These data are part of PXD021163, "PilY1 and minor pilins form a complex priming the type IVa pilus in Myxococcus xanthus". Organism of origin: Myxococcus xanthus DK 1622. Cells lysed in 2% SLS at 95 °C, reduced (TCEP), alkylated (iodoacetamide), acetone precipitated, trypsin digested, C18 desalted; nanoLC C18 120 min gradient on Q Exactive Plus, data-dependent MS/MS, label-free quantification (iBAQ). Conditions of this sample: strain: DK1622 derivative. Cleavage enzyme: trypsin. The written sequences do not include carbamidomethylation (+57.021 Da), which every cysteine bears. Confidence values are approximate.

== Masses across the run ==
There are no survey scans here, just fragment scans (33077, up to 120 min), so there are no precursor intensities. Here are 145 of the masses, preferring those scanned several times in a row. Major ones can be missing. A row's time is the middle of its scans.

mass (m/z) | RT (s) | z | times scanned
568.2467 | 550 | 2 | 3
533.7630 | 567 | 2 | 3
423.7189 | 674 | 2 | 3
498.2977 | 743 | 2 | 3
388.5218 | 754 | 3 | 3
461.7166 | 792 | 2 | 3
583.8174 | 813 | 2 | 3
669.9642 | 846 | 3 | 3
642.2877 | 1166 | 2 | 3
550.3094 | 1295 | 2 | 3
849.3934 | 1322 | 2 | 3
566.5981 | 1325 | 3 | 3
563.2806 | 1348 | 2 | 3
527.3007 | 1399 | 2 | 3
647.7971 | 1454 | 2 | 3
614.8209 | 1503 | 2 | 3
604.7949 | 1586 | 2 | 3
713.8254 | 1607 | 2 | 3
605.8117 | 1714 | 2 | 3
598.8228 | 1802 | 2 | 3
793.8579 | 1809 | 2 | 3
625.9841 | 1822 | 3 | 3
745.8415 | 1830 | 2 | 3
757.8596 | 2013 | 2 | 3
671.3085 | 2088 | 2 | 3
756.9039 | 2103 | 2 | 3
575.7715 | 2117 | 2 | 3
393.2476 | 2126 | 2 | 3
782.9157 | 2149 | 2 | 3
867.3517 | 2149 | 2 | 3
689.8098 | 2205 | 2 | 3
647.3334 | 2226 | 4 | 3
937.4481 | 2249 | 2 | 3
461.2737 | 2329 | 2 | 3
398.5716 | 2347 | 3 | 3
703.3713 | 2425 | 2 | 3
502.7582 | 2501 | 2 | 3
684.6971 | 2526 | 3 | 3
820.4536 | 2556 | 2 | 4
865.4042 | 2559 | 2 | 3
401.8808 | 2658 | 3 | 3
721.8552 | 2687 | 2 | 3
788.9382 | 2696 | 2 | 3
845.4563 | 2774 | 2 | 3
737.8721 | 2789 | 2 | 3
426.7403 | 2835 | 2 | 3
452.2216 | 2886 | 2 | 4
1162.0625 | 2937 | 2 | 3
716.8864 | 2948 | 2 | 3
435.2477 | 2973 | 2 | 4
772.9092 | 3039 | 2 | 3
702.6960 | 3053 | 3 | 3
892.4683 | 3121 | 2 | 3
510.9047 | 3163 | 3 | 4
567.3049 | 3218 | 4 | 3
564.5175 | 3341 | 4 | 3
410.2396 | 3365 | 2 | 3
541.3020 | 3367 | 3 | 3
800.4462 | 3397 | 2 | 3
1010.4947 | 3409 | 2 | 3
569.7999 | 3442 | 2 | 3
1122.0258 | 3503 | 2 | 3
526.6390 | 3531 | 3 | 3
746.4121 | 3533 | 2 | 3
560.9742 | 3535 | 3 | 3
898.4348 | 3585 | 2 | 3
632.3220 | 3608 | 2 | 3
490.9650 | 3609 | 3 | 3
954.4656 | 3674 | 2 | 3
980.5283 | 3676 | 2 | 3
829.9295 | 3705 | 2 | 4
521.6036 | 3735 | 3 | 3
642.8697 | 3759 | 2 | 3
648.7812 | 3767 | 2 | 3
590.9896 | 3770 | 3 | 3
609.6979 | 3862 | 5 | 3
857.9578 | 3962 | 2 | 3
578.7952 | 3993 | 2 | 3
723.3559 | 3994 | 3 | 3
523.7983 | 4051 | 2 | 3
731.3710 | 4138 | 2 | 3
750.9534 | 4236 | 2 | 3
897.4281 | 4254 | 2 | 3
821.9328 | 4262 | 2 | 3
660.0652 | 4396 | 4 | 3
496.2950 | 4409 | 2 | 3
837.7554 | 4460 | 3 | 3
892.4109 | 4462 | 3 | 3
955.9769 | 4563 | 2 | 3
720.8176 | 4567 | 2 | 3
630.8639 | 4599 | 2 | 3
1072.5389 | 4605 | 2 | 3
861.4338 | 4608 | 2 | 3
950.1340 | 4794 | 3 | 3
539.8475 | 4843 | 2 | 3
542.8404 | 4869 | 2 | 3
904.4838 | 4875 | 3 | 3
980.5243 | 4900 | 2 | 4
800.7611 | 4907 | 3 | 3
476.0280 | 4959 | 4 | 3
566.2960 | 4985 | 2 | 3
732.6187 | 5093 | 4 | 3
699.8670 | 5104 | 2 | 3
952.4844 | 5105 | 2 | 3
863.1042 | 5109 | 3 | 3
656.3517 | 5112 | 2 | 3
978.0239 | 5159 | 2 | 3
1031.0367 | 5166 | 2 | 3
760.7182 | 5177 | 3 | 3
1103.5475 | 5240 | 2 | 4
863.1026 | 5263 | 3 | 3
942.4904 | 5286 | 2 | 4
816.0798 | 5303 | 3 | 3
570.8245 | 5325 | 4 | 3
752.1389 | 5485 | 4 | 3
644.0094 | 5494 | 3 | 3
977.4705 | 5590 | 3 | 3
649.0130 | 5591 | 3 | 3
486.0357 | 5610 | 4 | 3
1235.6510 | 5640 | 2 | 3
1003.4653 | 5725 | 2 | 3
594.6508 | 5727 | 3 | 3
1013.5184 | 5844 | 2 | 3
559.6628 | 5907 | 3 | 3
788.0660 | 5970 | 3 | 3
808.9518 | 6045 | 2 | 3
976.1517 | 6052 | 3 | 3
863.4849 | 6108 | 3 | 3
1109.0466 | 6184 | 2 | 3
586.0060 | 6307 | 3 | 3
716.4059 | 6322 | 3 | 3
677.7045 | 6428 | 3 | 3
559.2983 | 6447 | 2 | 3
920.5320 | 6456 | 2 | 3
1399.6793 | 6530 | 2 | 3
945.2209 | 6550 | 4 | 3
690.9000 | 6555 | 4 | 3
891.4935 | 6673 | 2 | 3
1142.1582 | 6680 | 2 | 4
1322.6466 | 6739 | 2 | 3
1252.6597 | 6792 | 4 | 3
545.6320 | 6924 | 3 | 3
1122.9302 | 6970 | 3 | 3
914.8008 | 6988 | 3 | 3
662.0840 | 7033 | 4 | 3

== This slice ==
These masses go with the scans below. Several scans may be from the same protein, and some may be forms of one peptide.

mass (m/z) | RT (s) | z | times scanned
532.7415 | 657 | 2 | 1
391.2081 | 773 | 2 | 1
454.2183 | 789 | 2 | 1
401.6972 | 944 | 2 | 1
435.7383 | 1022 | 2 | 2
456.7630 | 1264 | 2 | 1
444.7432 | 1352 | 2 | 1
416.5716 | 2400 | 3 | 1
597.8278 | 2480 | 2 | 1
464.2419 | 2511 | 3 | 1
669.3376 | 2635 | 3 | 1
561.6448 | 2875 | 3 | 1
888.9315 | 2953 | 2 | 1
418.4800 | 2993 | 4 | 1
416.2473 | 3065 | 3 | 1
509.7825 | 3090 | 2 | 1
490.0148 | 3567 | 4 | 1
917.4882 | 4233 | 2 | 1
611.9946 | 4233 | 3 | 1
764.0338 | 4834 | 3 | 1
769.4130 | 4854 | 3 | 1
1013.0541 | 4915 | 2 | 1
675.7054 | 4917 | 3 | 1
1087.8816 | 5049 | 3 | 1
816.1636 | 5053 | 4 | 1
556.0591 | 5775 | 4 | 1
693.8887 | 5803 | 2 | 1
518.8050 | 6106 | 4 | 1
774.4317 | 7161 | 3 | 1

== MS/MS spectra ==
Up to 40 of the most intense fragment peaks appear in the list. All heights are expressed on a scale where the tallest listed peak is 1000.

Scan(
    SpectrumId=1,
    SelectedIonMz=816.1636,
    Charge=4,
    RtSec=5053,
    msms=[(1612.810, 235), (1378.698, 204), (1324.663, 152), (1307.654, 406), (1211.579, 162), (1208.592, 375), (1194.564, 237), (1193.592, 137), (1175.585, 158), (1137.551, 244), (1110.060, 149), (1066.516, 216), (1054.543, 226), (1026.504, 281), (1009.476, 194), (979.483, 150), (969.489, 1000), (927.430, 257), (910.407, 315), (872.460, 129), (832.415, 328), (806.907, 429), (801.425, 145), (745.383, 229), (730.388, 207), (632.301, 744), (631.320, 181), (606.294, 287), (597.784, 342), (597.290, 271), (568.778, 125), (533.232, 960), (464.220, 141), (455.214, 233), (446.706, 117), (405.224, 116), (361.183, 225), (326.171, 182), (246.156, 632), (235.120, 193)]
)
Possible identities: {"QALDHFSQVQGLPVEPHAVAASFSLVGDDAR": "99%"}
From: Peptidase, M50 family (MXAN_6305, Q1CYU3)
Interpreted peaks: 246.16: y2, 361.18: y3, 533.23: y5, 632.30: y6, 745.38: y7, 832.42: y8, 979.48: y9, 1066.52: y10, 1137.55: y11, 1208.59: y12, 1307.65: y13, 1378.70: y14, 1612.81: y16, 806.91: y16^2, 969.49: y19^2, 1054.54: y21^2, 927.43: b8, 464.22: b8^2, 1026.50: b9, 1211.58: b11, 606.29: b11^2, 1324.66: b12, 1110.06: y22-NH3^2, 910.41: b8-NH3, 455.21: b8-H2O^2, 1009.48: b9-NH3, 568.78: b10-H2O^2, 1194.56: b11-NH3, 597.29: b11-H2O^2, 597.78: b11-NH3^2, 235.12: PH internal, 326.17: PVE internal, 405.22: PHAV internal, 631.32: PVEPHA internal

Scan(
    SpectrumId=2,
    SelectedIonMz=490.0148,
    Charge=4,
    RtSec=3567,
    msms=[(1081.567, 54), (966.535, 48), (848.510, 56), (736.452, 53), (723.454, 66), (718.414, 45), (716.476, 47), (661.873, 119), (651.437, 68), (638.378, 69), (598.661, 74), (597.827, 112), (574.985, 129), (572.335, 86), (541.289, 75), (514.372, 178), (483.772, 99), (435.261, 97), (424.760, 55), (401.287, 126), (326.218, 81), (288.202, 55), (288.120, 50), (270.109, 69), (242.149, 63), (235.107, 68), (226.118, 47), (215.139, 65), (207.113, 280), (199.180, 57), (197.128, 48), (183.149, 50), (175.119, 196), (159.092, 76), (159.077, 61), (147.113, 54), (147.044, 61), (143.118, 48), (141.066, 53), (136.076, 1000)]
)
Possible identities: {"YAGTEIKLDGEEHLILR": "99%"}
From: Co-chaperonin GroES (groES, Q1D2S2)
Interpreted peaks: 175.12: y1, 288.20: y2, 401.29: y3, 514.37: y4, 651.44: y5, 326.22: y5^2, 966.54: y8, 483.77: y8^2, 1081.57: y9, 541.29: y9^2, 597.83: y10^2, 661.87: y11^2, 718.41: y12^2, 574.99: y15^3, 598.66: y16^3, 235.11: b2, 207.11: a2, 141.07: GT-H2O internal, 159.08: GT internal, 270.11: GTE-H2O internal, 288.12: GTE internal, 136.08: immonium Y

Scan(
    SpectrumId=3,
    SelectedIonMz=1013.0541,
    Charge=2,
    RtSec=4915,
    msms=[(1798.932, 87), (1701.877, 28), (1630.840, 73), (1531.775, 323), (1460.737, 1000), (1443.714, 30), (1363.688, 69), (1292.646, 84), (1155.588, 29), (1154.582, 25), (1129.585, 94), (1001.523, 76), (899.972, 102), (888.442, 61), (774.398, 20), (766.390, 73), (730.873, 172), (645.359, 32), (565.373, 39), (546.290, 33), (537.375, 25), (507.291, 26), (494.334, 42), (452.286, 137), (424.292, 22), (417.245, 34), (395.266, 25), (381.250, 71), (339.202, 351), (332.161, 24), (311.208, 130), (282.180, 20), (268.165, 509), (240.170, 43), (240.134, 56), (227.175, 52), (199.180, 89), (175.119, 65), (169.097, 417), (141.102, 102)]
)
Possible identities: {"LIPAVAPAYQLNEVELER": "99%"}
From: Response regulator (MXAN_6627, Q1CXX8)
Interpreted peaks: 175.12: y1, 417.25: y3, 546.29: y4, 645.36: y5, 774.40: y6, 888.44: y7, 1001.52: y8, 1129.59: y9, 1292.65: y10, 1363.69: y11, 1460.74: y12, 730.87: y12^2, 1531.78: y13, 766.39: y13^2, 1630.84: y14, 1701.88: y15, 1798.93: y16, 899.97: y16^2, 227.18: b2, 395.27: b4, 494.33: b5, 565.37: b6, 1443.71: y12-NH3, 199.18: a2, 537.38: a6, 141.10: PA-CO internal, 169.10: PA internal, 240.13: APA internal, 268.17: PAV internal, 282.18: IPA internal, 332.16: PAY internal, 339.20: PAVA internal, 381.25: IPAV internal, 507.29: PAVAPA internal

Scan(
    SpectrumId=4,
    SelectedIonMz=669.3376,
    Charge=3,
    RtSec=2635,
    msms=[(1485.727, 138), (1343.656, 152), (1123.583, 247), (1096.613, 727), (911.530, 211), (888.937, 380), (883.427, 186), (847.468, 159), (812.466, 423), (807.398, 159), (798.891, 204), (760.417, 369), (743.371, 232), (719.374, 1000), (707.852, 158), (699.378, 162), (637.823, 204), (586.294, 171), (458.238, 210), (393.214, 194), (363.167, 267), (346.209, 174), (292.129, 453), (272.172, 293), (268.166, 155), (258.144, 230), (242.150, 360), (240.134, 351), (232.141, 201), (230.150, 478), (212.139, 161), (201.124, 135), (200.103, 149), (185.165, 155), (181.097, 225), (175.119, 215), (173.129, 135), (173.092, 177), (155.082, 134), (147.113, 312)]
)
Possible identities: {"TKYQAAGYFEKPFEAQK": "99%"}
From: Response regulator (MXAN_6627, Q1CXX8)
Interpreted peaks: 147.11: y1, 346.21: y3, 719.37: y6, 847.47: y7, 1123.58: y9, 1343.66: y11, 707.85: y12^2, 1485.73: y13, 743.37: y13^2, 807.40: y14^2, 888.94: y15^2, 230.15: b2, 393.21: b3, 883.43: b8, 258.14: y2-NH3, 798.89: y14-NH3^2, 212.14: b2-H2O, 200.10: QA internal, 292.13: YQ internal, 363.17: YQA internal
Probable co-eluting peptide: LQGQVLLQGEPR (2+), giving 175.12: y1, 242.15: b2, 272.17: y2, 458.24: y4, 586.29: y5, 699.38: y6, 812.47: y7, 911.53: y8, 1096.61: y10

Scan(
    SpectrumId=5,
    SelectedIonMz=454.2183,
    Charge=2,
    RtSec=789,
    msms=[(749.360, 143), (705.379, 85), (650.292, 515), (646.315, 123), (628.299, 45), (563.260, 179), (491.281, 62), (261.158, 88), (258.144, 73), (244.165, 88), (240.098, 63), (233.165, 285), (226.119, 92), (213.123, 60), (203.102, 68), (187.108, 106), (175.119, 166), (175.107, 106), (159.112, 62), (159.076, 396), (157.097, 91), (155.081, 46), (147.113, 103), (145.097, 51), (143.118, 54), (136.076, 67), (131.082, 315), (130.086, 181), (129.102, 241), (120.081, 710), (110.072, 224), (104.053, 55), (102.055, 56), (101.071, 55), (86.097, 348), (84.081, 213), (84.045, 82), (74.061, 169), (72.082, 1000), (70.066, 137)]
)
Possible identities: {"SAVSGAMER": "99%"}
From: LAO/AO transport system ATPase (MXAN_2262, Q1DA40)
Interpreted peaks: 175.12: y1, 563.26: y5, 650.29: y6, 749.36: y7, 159.08: b2, 258.14: b3, 131.08: a2, 159.11: VS-CO internal, 187.11: VS internal, 72.08: immonium V, 84.05: immonium E-H2O, 102.06: immonium E, 104.05: immonium M

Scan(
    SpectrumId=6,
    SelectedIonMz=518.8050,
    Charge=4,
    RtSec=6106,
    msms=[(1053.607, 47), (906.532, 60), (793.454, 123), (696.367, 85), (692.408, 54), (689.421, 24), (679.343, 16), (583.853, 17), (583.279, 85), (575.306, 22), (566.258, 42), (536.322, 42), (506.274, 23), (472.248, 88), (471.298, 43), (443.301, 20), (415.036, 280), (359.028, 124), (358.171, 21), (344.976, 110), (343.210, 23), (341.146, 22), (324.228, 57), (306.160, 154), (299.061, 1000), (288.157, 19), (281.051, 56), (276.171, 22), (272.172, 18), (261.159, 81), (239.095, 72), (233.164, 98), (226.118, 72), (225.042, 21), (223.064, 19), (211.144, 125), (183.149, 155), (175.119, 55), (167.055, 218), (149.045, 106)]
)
Possible identities: {"KDNPQLPLLFITGVFKGGK": "99%"}
From: Response regulator (MXAN_6627, Q1CXX8)
Interpreted peaks: 261.16: y3, 536.32: y5, 692.41: y7, 793.45: y8, 906.53: y9, 1053.61: y10, 583.85: y11^2, 358.17: b3, 583.28: b5, 696.37: b6, 226.12: b2-H2O, 341.15: b3-NH3, 566.26: b5-NH3, 679.34: b6-NH3, 324.23: LPL internal, 471.30: PLLF internal

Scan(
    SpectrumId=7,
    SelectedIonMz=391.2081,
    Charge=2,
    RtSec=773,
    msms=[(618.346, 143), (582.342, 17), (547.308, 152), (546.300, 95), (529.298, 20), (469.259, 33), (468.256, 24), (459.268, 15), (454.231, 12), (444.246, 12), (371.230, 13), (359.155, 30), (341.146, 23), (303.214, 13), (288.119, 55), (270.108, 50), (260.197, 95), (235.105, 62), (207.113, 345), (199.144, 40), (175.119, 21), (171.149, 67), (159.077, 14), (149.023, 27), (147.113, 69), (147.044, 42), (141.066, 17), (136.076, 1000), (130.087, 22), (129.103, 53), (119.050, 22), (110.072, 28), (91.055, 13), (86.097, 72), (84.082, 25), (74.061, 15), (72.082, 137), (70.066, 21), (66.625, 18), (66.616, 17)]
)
Possible identities: {"YAGTEIK": "99%"}
From: Co-chaperonin GroES (groES, Q1D2S2)
Interpreted peaks: 147.11: y1, 260.20: y2, 547.31: y5, 618.35: y6, 235.11: b2, 129.10: y1-H2O, 130.09: y1-NH3, 371.23: y3-H2O, 529.30: y5-H2O, 207.11: a2, 141.07: GT-H2O internal, 159.08: GT internal, 270.11: GTE-H2O internal, 288.12: GTE internal, 359.16: AGTE internal, 74.06: immonium T, 84.08: immonium K-NH3, 86.10: immonium L/I, 136.08: immonium Y

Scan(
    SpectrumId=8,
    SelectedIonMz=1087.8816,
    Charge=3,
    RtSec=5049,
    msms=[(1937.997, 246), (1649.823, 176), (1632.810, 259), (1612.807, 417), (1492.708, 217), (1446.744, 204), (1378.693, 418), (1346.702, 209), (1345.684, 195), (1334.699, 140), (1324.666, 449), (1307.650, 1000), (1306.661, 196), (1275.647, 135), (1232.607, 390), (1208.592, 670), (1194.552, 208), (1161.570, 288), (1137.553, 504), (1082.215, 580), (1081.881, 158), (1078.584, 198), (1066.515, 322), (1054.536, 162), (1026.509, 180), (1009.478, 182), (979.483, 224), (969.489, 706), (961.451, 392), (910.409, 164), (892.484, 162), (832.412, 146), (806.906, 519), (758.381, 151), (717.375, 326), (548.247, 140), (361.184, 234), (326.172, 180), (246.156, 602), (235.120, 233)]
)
Same neutral mass as scan 1, in a different charge state and at about the same time. The peaks in common include that scan's y11, y12, y13, y14, y16, y16^2, y19^2 and y21^2.
Possible identities: {"QALDHFSQVQGLPVEPHAVAASFSLVGDDAR": "99%"}
From: Peptidase, M50 family (MXAN_6305, Q1CYU3)
Interpreted peaks: 246.16: y2, 361.18: y3, 832.41: y8, 979.48: y9, 1066.52: y10, 1137.55: y11, 1208.59: y12, 1307.65: y13, 1378.69: y14, 758.38: y15^2, 1612.81: y16, 806.91: y16^2, 969.49: y19^2, 1054.54: y21^2, 1275.65: y25^2, 1026.51: b9, 1324.67: b12, 1649.82: b15, 548.25: b5-NH3, 910.41: b8-NH3, 1009.48: b9-NH3, 1194.55: b11-NH3, 1306.66: b12-H2O, 1632.81: b15-NH3, 1081.88: precursor-H2O^3, 1082.22: precursor-NH3^3, 235.12: PH internal, 326.17: PVE internal
Probable co-eluting peptide: IENENQTLATVSFQNYFR (2+), giving 961.45: y7, 1161.57: y9, 1232.61: y10, 1345.68: y11, 1446.74: y12

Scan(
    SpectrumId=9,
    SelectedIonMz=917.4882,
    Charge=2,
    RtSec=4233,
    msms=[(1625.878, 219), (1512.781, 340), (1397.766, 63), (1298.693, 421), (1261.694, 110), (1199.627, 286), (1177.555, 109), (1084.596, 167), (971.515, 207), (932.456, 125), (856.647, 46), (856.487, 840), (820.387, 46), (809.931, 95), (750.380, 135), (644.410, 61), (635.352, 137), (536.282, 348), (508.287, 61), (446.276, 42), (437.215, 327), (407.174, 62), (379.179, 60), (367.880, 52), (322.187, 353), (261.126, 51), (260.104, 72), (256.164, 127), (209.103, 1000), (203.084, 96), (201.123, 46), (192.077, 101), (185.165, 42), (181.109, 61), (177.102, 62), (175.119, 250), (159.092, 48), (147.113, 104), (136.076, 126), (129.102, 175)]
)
Possible identities: {"AHIDVVDIDPDVVTVAR": "99%"}
From: Polyamine aminopropyltransferase (speE, Q1D149)
Interpreted peaks: 175.12: y1, 446.28: y4, 644.41: y6, 856.49: y8, 971.52: y9, 1084.60: y10, 1199.63: y11, 1298.69: y12, 1397.77: y13, 1512.78: y14, 1625.88: y15, 209.10: b2, 322.19: b3, 437.22: b4, 536.28: b5, 635.35: b6, 750.38: b7, 181.11: a2, 508.29: a5, 201.12: VT internal

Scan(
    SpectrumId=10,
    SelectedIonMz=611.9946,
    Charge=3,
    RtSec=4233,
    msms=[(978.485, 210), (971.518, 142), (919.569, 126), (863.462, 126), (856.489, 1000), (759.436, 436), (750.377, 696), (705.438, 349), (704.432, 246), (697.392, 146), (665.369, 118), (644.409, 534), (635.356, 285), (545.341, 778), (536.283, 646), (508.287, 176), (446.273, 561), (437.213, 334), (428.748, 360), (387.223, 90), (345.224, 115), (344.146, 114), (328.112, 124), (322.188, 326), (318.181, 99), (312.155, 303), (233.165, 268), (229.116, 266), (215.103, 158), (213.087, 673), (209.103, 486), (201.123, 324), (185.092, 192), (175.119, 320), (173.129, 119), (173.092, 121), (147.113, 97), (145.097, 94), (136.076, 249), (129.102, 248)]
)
Same neutral mass as scan 9, at another charge and at about the same time. Shared peaks include that scan's b5, b6, b7, y1, y4, y6, y8 and y9.
Possible identities: {"AHIDVVDIDPDVVTVAR": "99%"}
From: Polyamine aminopropyltransferase (speE, Q1D149)
Interpreted peaks: 175.12: y1, 345.22: y3, 446.27: y4, 545.34: y5, 644.41: y6, 759.44: y7, 856.49: y8, 428.75: y8^2, 971.52: y9, 209.10: b2, 322.19: b3, 437.21: b4, 536.28: b5, 635.36: b6, 318.18: b6^2, 750.38: b7, 863.46: b8, 978.49: b9, 508.29: a5, 173.13: VT-CO internal, 185.09: DP-CO internal, 201.12: VT internal, 213.09: DP internal, 215.10: DV internal, 229.12: ID internal, 312.16: PDV internal, 328.11: DPD internal, 344.15: DID internal

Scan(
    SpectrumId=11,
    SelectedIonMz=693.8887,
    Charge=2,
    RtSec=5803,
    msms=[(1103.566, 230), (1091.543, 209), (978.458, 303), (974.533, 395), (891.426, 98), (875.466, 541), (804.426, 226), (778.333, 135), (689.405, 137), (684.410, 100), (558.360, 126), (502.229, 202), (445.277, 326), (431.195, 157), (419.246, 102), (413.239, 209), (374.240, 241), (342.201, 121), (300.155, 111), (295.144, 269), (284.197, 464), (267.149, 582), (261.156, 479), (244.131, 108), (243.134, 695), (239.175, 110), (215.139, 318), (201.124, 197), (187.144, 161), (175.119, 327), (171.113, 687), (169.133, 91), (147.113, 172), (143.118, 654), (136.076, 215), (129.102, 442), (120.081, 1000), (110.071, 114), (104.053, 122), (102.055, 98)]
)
Possible identities: {"GILEVADMLAINK": "99%"}
From: LAO/AO transport system ATPase (MXAN_2262, Q1DA40)
Interpreted peaks: 147.11: y1, 261.16: y2, 374.24: y3, 445.28: y4, 558.36: y5, 689.41: y6, 804.43: y7, 875.47: y8, 974.53: y9, 171.11: b2, 284.20: b3, 413.24: b4, 129.10: y1-H2O, 244.13: y2-NH3, 143.12: a2, 215.14: LE-CO internal, 243.13: LE internal, 300.16: EVA internal, 342.20: LEV internal, 431.20: ADML internal, 102.06: immonium E, 104.05: immonium M

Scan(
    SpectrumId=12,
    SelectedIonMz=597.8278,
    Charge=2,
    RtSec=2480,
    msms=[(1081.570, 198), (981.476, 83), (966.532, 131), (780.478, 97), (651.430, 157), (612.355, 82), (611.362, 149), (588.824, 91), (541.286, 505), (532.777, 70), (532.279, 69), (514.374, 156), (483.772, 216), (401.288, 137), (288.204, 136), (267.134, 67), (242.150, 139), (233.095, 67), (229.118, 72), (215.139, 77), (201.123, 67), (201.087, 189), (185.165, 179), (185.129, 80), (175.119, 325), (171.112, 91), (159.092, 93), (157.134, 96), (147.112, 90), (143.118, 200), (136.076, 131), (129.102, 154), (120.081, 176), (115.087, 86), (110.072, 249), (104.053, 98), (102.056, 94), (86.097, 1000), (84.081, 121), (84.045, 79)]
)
Relative to scan 2, the neutral mass is about 762.39 Da lighter. Shared peaks include scan 2's y2, y3, y4, y5, y8, y8^2, y9 and y9^2.
Possible identities: {"LDGEEHLILR": "99%"}
From: Co-chaperonin GroES (groES, Q1D2S2)
Interpreted peaks: 175.12: y1, 288.20: y2, 401.29: y3, 514.37: y4, 651.43: y5, 780.48: y6, 966.53: y8, 483.77: y8^2, 1081.57: y9, 541.29: y9^2, 229.12: b2, 532.28: y9-H2O^2, 532.78: y9-NH3^2, 201.12: a2, 588.82: precursor-H2O^2, 84.05: immonium E-H2O, 86.10: immonium L/I, 102.06: immonium E, 110.07: immonium H

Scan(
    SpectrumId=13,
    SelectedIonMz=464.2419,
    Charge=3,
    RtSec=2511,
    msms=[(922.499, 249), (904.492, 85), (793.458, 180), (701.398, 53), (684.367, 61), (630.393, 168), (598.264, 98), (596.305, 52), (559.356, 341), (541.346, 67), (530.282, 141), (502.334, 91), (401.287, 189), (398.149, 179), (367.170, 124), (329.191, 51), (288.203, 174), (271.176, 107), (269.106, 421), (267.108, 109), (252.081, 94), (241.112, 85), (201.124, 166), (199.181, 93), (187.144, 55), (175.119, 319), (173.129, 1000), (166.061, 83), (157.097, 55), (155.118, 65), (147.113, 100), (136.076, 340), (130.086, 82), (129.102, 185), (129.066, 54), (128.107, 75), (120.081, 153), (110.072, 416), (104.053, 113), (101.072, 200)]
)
Possible identities: {"TVMHEYAGTLIR": "99%"}
From: Peptidase, M50 family (MXAN_6305, Q1CYU3)
Interpreted peaks: 175.12: y1, 288.20: y2, 401.29: y3, 502.33: y4, 559.36: y5, 630.39: y6, 793.46: y7, 922.50: y8, 530.28: y9^2, 201.12: b2, 598.26: b5, 271.18: y2-NH3, 541.35: y5-H2O, 904.49: y8-H2O, 173.13: a2, 101.07: AG-CO internal, 129.07: AG internal, 241.11: MH-CO internal, 267.11: HE internal, 269.11: MH internal, 398.15: MHE internal, 104.05: immonium M, 110.07: immonium H, 136.08: immonium Y

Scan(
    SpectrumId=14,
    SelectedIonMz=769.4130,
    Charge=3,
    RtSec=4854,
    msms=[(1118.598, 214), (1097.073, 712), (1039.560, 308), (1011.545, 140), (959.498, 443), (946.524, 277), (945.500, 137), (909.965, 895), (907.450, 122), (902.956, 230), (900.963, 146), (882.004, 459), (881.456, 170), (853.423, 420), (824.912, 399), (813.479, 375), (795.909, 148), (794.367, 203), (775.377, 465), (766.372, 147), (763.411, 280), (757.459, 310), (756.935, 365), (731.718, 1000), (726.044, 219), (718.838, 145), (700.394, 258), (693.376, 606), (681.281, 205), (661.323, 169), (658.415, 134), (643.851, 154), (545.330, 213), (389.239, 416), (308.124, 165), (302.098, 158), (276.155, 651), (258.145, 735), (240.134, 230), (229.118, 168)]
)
Compared with scan 12, the neutral mass is about 1111.58 Da heavier. Shared peaks include that scan's b2. Shifted by that mass, divided by the ion's charge: scan 12's y8^2 to 1039.56 (y18^2 here), y9^2 to 1097.07 (y19^2 here).
Possible identities: {"LDGEEHLILREEDVLGVIEK": "99%"}
From: Co-chaperonin GroES (groES, Q1D2S2)
Interpreted peaks: 276.16: y2, 389.24: y3, 545.33: y5, 658.42: y6, 643.85: y11^2, 700.39: y12^2, 756.94: y13^2, 813.48: y14^2, 882.00: y15^2, 946.52: y16^2, 1039.56: y18^2, 693.38: y18^3, 1097.07: y19^2, 731.72: y19^3, 229.12: b2, 681.28: b6, 794.37: b7, 907.45: b8, 775.38: b13^2, 824.91: b14^2, 881.46: b15^2, 909.97: b16^2, 959.50: b17^2, 766.37: b13-H2O^2, 900.96: b16-H2O^2, 258.15: a3, 763.41: precursor-H2O^3, 302.10: DGE internal

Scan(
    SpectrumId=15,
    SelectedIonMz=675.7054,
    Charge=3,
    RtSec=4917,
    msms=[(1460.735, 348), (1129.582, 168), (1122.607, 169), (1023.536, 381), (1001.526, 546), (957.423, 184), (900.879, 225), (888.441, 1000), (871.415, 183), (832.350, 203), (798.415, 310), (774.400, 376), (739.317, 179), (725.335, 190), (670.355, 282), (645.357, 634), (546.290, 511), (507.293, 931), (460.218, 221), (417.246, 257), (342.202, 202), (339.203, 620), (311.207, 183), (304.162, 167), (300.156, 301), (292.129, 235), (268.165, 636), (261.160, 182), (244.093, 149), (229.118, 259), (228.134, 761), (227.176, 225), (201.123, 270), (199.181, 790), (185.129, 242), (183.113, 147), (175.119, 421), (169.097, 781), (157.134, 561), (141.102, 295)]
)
Same neutral mass as scan 3, in a different charge state and at about the same time. Shared peaks include that scan's y3, y4, y5, y6, y7, y8, y9 and y12.
Possible identities: {"LIPAVAPAYQLNEVELER": "99%"}
From: Response regulator (MXAN_6627, Q1CXX8)
Interpreted peaks: 175.12: y1, 304.16: y2, 417.25: y3, 546.29: y4, 645.36: y5, 774.40: y6, 888.44: y7, 1001.53: y8, 1129.58: y9, 1460.74: y12, 227.18: b2, 871.42: y7-NH3, 199.18: a2, 268.17: PAV internal, 339.20: PAVA internal, 342.20: VEL internal, 460.22: PAYQ internal, 507.29: PAVAPA internal

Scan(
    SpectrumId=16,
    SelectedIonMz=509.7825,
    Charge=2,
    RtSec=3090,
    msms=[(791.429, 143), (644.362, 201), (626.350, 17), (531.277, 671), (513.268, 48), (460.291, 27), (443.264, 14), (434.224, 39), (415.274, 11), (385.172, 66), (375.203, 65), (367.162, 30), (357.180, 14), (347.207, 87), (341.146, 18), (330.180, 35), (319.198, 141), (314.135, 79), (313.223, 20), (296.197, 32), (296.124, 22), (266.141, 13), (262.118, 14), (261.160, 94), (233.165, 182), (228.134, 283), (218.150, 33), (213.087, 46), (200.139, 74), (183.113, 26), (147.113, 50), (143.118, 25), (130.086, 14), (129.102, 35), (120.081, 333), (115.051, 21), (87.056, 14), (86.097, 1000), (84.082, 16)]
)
Possible identities: {"GGLFIPDTAK": "99%"}
From: Co-chaperonin GroES (groES, Q1D2S2)
Interpreted peaks: 147.11: y1, 218.15: y2, 319.20: y3, 434.22: y4, 531.28: y5, 266.14: y5^2, 644.36: y6, 791.43: y7, 115.05: b2, 228.13: b3, 375.20: b4, 129.10: y1-H2O, 130.09: y1-NH3, 513.27: y5-H2O, 626.35: y6-H2O, 87.06: a2, 200.14: a3, 347.21: a4, 213.09: PD internal, 233.17: LF-CO internal, 261.16: LF internal, 296.12: PDT-H2O internal, 314.14: PDT internal, 385.17: PDTA internal, 84.08: immonium K-NH3, 86.10: immonium L/I, 120.08: immonium F

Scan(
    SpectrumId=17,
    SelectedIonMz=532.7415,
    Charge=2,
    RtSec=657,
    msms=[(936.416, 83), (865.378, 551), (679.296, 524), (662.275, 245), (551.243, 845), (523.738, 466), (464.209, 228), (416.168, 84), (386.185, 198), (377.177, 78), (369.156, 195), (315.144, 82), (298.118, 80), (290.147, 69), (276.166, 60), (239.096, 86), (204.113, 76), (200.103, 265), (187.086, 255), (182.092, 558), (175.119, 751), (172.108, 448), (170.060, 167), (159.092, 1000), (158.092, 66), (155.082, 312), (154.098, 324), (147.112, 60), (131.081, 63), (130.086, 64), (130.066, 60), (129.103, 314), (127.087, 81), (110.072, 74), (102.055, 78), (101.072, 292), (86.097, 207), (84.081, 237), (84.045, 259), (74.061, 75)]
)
Possible identities: {"QAWQSSSDR": "99%"}
From: Peptidase, M50 family (MXAN_6305, Q1CYU3)
Interpreted peaks: 175.12: y1, 290.15: y2, 377.18: y3, 464.21: y4, 551.24: y5, 679.30: y6, 865.38: y7, 936.42: y8, 200.10: b2, 386.19: b3, 158.09: y1-NH3, 662.28: y6-NH3, 182.09: b2-H2O, 369.16: b3-NH3, 101.07: a1, 172.11: a2, 523.74: precursor-H2O^2, 315.14: WQ internal, 84.05: immonium Q-NH3, 159.09: immonium W

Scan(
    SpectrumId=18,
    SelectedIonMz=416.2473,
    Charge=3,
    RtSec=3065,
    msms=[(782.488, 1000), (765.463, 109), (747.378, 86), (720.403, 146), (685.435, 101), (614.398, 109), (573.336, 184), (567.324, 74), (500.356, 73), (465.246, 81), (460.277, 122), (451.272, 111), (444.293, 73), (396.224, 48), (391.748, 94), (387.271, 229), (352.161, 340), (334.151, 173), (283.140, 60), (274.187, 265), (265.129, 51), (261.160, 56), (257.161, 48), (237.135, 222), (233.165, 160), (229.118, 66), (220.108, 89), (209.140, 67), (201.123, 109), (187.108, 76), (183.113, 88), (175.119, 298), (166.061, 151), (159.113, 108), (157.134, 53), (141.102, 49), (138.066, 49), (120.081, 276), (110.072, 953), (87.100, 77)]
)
Possible identities: {"LDVHPANLIVR": "99%"}
From: Response regulator (MXAN_6627, Q1CXX8)
Interpreted peaks: 175.12: y1, 274.19: y2, 387.27: y3, 500.36: y4, 614.40: y5, 685.44: y6, 782.49: y7, 391.75: y7^2, 460.28: y8^2, 567.32: y10^2, 229.12: b2, 465.25: b4, 747.38: b7, 257.16: y2-NH3, 765.46: y7-NH3, 201.12: a2, 209.14: VH-CO internal, 237.14: VH internal, 283.14: PAN internal, 352.16: DVH internal, 396.22: PANL internal, 110.07: immonium H

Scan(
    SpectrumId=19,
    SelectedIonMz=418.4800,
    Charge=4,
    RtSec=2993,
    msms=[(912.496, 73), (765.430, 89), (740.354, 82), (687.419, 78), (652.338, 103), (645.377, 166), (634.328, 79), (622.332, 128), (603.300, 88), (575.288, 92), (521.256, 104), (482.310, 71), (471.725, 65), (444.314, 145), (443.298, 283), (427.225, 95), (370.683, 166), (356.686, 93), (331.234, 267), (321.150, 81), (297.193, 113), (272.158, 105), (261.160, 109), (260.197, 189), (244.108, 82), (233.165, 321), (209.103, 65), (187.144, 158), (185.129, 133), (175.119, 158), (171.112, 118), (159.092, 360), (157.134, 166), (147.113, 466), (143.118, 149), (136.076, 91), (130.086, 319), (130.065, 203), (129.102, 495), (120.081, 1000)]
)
Possible identities: {"VASHAHHLMGWLALK": "50%", "VASHAHHLMGWIALK": "50%"}
From: Peptidase, M50 family (MXAN_6305, Q1CYU3)
Interpreted peaks, assuming the first: 147.11: y1, 260.20: y2, 331.23: y3, 444.31: y4, 687.42: y6, 171.11: b2, 603.30: b6, 740.35: b7, 370.68: b7^2, 427.23: b8^2, 521.26: b10^2, 129.10: y1-H2O, 130.09: y1-NH3, 143.12: a2, 159.09: immonium W
Probable co-eluting peptide: VIHGSTGLFIAMPAKK (4+), giving 443.30: y4, 645.38: y6, 652.34: b7, 765.43: b8, 912.50: b9

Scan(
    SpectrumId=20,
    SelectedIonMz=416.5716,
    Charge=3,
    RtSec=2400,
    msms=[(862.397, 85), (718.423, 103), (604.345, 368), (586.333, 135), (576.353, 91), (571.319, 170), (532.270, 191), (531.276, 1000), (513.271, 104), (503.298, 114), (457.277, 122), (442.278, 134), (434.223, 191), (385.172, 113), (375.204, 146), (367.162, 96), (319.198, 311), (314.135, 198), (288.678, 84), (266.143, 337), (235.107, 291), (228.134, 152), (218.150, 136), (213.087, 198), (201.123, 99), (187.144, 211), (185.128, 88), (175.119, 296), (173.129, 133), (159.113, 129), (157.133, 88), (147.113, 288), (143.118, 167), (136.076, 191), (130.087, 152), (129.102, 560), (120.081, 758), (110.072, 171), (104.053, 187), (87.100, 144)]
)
Against scan 16, this peptide measures about 229.14 Da heavier. Shared peaks include that scan's y1, y2, y3, y4, y5 and y5^2. Moved by the same mass: scan 16's b3 to 457.28 (b5 here), b4 to 604.35 (b6 here).
Possible identities: {"TKGGLFIPDTAK": "99%"}
From: Co-chaperonin GroES (groES, Q1D2S2)
Interpreted peaks: 147.11: y1, 218.15: y2, 319.20: y3, 434.22: y4, 531.28: y5, 266.14: y5^2, 457.28: b5, 604.35: b6, 129.10: y1-H2O, 130.09: y1-NH3, 201.12: y2-NH3, 513.27: y5-H2O, 586.33: b6-H2O, 576.35: a6, 213.09: PD internal, 228.13: GGL internal, 314.14: PDT internal, 375.20: GGLF internal, 385.17: PDTA internal, 120.08: immonium F

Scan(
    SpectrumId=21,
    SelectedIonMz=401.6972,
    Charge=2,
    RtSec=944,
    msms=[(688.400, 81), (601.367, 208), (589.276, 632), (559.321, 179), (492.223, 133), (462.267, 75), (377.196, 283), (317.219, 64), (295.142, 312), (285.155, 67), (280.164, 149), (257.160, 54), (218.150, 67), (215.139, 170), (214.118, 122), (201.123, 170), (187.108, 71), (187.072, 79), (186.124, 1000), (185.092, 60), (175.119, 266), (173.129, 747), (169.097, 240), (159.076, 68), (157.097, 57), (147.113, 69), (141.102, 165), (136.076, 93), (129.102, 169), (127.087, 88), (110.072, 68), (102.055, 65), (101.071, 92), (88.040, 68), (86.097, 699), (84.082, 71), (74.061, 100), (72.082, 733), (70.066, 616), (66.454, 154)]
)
Possible identities: {"NVPDAMR": "98%"}
From: Peptidase, M50 family (MXAN_6305, Q1CYU3)
Interpreted peaks: 175.12: y1, 377.20: y3, 492.22: y4, 589.28: y5, 295.14: y5^2, 214.12: b2, 186.12: a2, 159.08: DA-CO internal, 187.07: DA internal, 70.07: immonium P, 72.08: immonium V, 88.04: immonium D

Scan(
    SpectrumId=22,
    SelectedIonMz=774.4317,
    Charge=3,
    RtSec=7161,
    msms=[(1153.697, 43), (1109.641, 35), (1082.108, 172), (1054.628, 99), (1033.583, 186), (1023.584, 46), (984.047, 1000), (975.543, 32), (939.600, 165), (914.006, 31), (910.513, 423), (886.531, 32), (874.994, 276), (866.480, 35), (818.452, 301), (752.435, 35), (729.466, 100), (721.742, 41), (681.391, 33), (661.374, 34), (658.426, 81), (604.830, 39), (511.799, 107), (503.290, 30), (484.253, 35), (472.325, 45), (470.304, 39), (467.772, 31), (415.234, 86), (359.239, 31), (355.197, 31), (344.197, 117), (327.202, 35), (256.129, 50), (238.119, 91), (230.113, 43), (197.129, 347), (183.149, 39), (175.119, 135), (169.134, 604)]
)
Possible identities: {"GTPVFALSNLLADRFGQFLVR": "99%"}
From: Response regulator (MXAN_6627, Q1CXX8)
Interpreted peaks: 175.12: y1, 866.48: y7, 511.80: y8^2, 604.83: y10^2, 661.37: y11^2, 818.45: y14^2, 874.99: y15^2, 910.51: y16^2, 984.05: y17^2, 1033.58: y18^2, 1082.11: y19^2, 721.74: y19^3, 256.13: b3, 355.20: b4, 503.29: y8-NH3^2, 238.12: b3-H2O, 484.25: b5-H2O, 327.20: a4, 169.13: PV-CO internal, 197.13: PV internal, 344.20: PVF internal, 415.23: PVFA internal

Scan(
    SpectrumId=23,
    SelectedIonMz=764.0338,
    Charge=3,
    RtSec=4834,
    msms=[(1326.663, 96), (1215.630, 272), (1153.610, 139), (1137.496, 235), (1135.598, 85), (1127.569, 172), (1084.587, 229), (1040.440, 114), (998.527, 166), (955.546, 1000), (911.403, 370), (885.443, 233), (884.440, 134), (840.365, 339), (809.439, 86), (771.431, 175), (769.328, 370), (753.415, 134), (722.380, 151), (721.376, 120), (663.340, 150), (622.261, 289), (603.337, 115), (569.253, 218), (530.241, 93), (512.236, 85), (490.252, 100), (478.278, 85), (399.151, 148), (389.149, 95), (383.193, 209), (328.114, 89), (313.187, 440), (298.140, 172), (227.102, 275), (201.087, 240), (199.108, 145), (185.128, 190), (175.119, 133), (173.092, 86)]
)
Possible identities: {"ESEALKLPGLDPEAAFSCAER": "90%"}
From: Peptidase, M50 family (MXAN_6305, Q1CYU3)
Interpreted peaks: 175.12: y1, 622.26: y5, 769.33: y6, 840.37: y7, 911.40: y8, 1040.44: y9, 1137.50: y10, 569.25: y10^2, 530.24: b5, 771.43: b7, 1153.61: b11, 328.11: b3-H2O, 399.15: b4-H2O, 512.24: b5-H2O, 753.42: b7-H2O, 1135.60: b11-H2O, 298.14: PEA internal, 383.19: PGLD internal

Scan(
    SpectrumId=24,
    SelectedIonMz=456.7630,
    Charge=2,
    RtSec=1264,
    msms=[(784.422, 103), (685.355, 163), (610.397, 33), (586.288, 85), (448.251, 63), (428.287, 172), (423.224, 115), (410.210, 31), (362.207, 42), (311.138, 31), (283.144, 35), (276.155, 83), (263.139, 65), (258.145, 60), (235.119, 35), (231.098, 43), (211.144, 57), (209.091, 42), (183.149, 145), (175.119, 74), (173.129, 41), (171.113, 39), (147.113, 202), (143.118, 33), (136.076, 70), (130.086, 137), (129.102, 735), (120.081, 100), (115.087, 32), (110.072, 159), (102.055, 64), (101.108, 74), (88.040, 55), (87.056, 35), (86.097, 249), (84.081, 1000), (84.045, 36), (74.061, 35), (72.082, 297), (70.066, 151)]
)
Possible identities: {"KVVYFEK": "99%"}
From: Response regulator (MXAN_6627, Q1CXX8)
Interpreted peaks: 147.11: y1, 276.16: y2, 423.22: y3, 586.29: y4, 685.36: y5, 784.42: y6, 129.10: y1-H2O, 130.09: y1-NH3, 258.15: y2-H2O, 211.14: b2-NH3, 101.11: a1, 448.25: precursor-NH3^2, 362.21: VVY internal, 410.21: VYF internal, 72.08: immonium V, 84.05: immonium E-H2O, 84.08: immonium K-NH3, 102.06: immonium E, 120.08: immonium F, 136.08: immonium Y

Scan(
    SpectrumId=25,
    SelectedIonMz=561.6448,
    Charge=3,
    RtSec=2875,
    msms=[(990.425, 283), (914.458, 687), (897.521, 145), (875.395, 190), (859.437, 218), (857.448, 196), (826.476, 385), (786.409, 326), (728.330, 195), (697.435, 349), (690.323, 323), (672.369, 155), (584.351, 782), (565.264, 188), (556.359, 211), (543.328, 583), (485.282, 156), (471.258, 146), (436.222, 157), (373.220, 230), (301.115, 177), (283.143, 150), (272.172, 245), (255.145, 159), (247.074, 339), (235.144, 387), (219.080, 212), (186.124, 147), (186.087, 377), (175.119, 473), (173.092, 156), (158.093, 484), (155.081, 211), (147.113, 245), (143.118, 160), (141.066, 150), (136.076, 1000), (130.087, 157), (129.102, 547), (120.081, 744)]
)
Possible identities: {"RLGASVLEANEGLTPR": "99%"}
From: Peptidase, M50 family (MXAN_6305, Q1CYU3)
Interpreted peaks: 175.12: y1, 272.17: y2, 373.22: y3, 543.33: y5, 672.37: y6, 786.41: y7, 857.45: y8, 485.28: b5, 584.35: b6, 697.44: b7, 826.48: b8, 897.52: b9, 158.09: y1-NH3, 255.15: y2-NH3, 235.14: y4-NH3^2, 556.36: a6, 186.09: AN internal, 301.12: NEG internal
Probable co-eluting peptide: MDFYESMAK (2+), giving 147.11: y1, 247.07: b2, 436.22: y4, 565.26: y5, 728.33: y6, 875.40: y7, 990.43: y8

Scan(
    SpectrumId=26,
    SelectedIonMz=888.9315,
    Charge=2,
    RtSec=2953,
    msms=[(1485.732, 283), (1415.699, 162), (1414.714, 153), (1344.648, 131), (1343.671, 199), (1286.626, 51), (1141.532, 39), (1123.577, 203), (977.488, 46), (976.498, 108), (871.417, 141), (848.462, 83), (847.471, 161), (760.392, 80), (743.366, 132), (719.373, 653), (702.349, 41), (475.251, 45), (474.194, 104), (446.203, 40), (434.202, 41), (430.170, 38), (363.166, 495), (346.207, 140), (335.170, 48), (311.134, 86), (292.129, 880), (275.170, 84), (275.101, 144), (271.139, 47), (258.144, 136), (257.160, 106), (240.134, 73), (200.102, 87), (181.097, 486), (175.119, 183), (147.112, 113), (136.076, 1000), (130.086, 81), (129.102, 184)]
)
Relative to scan 4, the neutral mass is about 229.14 Da lighter. The peaks in common include scan 4's y1, y3, y6, y7, y9, y11, y13 and y13^2.
Possible identities: {"YQAAGYFEKPFEAQK": "99%"}
From: Response regulator (MXAN_6627, Q1CXX8)
Interpreted peaks: 147.11: y1, 275.17: y2, 346.21: y3, 475.25: y4, 719.37: y6, 847.47: y7, 976.50: y8, 1123.58: y9, 1286.63: y10, 1343.67: y11, 1414.71: y12, 1485.73: y13, 743.37: y13^2, 292.13: b2, 363.17: b3, 434.20: b4, 129.10: y1-H2O, 130.09: y1-NH3, 257.16: y2-H2O, 258.14: y2-NH3, 702.35: y6-NH3, 275.10: b2-NH3, 474.19: b5-NH3, 335.17: a3, 200.10: QA internal, 271.14: QAA internal, 136.08: immonium Y

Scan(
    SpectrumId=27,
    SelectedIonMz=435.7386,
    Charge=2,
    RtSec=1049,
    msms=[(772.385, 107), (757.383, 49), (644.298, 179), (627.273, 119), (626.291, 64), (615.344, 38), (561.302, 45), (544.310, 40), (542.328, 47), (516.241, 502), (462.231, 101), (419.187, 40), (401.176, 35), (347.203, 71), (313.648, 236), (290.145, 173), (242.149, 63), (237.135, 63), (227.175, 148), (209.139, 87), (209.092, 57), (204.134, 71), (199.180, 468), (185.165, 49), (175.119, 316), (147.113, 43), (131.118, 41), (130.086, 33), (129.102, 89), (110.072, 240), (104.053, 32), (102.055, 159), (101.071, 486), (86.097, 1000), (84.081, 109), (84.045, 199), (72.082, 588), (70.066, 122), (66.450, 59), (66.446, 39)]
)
Possible identities: {"LLQPEDR": "99%"}
From: Response regulator (MXAN_6627, Q1CXX8)
Interpreted peaks: 175.12: y1, 290.15: y2, 419.19: y3, 516.24: y4, 644.30: y5, 757.38: y6, 227.18: b2, 401.18: y3-H2O, 626.29: y5-H2O, 627.27: y5-NH3, 313.65: y5-H2O^2, 199.18: a2, 242.15: LQ internal, 70.07: immonium P, 84.05: immonium E-H2O, 86.10: immonium L/I, 101.07: immonium Q, 102.06: immonium E

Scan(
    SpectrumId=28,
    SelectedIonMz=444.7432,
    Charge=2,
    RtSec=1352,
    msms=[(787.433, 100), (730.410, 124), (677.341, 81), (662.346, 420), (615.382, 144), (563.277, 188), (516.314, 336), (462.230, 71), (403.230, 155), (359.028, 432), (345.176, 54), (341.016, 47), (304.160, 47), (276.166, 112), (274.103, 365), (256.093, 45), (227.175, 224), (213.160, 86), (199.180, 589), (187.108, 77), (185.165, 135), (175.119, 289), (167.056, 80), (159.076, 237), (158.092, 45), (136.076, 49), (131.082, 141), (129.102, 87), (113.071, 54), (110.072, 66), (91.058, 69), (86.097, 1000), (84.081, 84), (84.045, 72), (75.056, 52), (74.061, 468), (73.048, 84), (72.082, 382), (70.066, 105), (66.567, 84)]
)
Possible identities: {"TGDVLVER": "99%"}
From: Response regulator (MXAN_6627, Q1CXX8)
Interpreted peaks: 175.12: y1, 304.16: y2, 403.23: y3, 516.31: y4, 615.38: y5, 730.41: y6, 787.43: y7, 159.08: b2, 274.10: b3, 158.09: y1-NH3, 256.09: b3-H2O, 74.06: a1, 131.08: a2, 185.17: VL-CO internal, 213.16: VL internal, 72.08: immonium V, 84.05: immonium E-H2O, 86.10: immonium L/I

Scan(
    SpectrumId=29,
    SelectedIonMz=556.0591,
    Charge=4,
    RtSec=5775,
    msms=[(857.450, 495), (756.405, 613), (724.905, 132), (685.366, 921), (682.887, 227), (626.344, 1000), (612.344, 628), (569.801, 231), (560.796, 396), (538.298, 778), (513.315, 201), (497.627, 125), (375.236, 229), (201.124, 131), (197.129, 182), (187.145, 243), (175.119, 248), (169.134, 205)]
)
Possible identities: {"RGEIRDNLPSLLTAFYLSR": "90%"}
From: Response regulator (MXAN_6627, Q1CXX8)
Interpreted peaks: 175.12: y1, 375.24: y3, 538.30: y4, 685.37: y5, 756.41: y6, 857.45: y7, 569.80: b10^2, 626.34: b11^2, 682.89: b12^2, 560.80: b10-H2O^2, 201.12: SL internal

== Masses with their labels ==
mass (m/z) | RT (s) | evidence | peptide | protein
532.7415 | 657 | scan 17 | QAWQSSSDR | Peptidase, M50 family (Q1CYU3)
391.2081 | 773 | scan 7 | YAGTEIK | groES
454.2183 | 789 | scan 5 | SAVSGAMER | LAO/AO transport system ATPase (Q1DA40)
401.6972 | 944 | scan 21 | NVPDAMR | Peptidase, M50 family (Q1CYU3)
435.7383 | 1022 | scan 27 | LLQPEDR | Response regulator (Q1CXX8)
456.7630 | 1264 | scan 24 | KVVYFEK | Response regulator (Q1CXX8)
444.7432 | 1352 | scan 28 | TGDVLVER | Response regulator (Q1CXX8)
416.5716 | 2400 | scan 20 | TKGGLFIPDTAK | groES
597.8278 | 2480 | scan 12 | LDGEEHLILR | groES
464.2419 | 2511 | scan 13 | TVMHEYAGTLIR | Peptidase, M50 family (Q1CYU3)
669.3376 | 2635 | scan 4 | TKYQAAGYFEKPFEAQK | Response regulator (Q1CXX8)
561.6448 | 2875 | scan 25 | RLGASVLEANEGLTPR | Peptidase, M50 family (Q1CYU3)
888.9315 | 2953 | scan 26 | YQAAGYFEKPFEAQK | Response regulator (Q1CXX8)
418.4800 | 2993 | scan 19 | VASHAHHLMGWLALK (I or L uncertain) | Peptidase, M50 family (Q1CYU3)
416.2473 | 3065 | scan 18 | LDVHPANLIVR | Response regulator (Q1CXX8)
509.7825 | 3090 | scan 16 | GGLFIPDTAK | groES
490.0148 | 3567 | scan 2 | YAGTEIKLDGEEHLILR | groES
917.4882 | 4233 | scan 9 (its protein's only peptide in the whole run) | AHIDVVDIDPDVVTVAR | speE (rests on one peptide)
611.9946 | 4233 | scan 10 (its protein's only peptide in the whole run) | AHIDVVDIDPDVVTVAR | speE (rests on one peptide)
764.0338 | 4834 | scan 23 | ESEALKLPGLDPEAAFSCAER | Peptidase, M50 family (Q1CYU3)
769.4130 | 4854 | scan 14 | LDGEEHLILREEDVLGVIEK | groES
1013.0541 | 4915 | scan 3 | LIPAVAPAYQLNEVELER | Response regulator (Q1CXX8)
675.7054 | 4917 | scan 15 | LIPAVAPAYQLNEVELER | Response regulator (Q1CXX8)
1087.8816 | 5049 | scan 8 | QALDHFSQVQGLPVEPHAVAASFSLVGDDAR | Peptidase, M50 family (Q1CYU3)
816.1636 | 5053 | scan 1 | QALDHFSQVQGLPVEPHAVAASFSLVGDDAR | Peptidase, M50 family (Q1CYU3)
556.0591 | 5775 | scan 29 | RGEIRDNLPSLLTAFYLSR | Response regulator (Q1CXX8)
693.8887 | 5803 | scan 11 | GILEVADMLAINK | LAO/AO transport system ATPase (Q1DA40)
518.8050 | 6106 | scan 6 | KDNPQLPLLFITGVFKGGK | Response regulator (Q1CXX8)
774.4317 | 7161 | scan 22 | GTPVFALSNLLADRFGQFLVR | Response regulator (Q1CXX8)

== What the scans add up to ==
- Scans 1, 8, 13, 17, 19, 21, 23 and 25: 7 peptides of Peptidase, M50 family (MXAN_6305, Q1CYU3). These scans cover residues 268-298, 304-334, 341-361, 365-385 and 425-431 of its 475 residues.
- Scans 2, 7, 12, 14, 16 and 20: 6 peptides of Co-chaperonin GroES (groES, Q1D2S2). These scans cover residues 21-32 and 70-96 of its 96 residues.
- Scans 3, 4, 6, 15, 18, 22, 24, 26, 27, 28 and 29: 10 peptides of Response regulator (MXAN_6627, Q1CXX8). These scans cover residues 101-119, 126-142, 241-259, 273-300, 323-330, 376-386 and 400-424 of its 470 residues.
- Scans 5 and 11: 2 peptides of LAO/AO transport system ATPase (MXAN_2262, Q1DA40). These scans cover residues 188-200 and 256-264 of its 327 residues.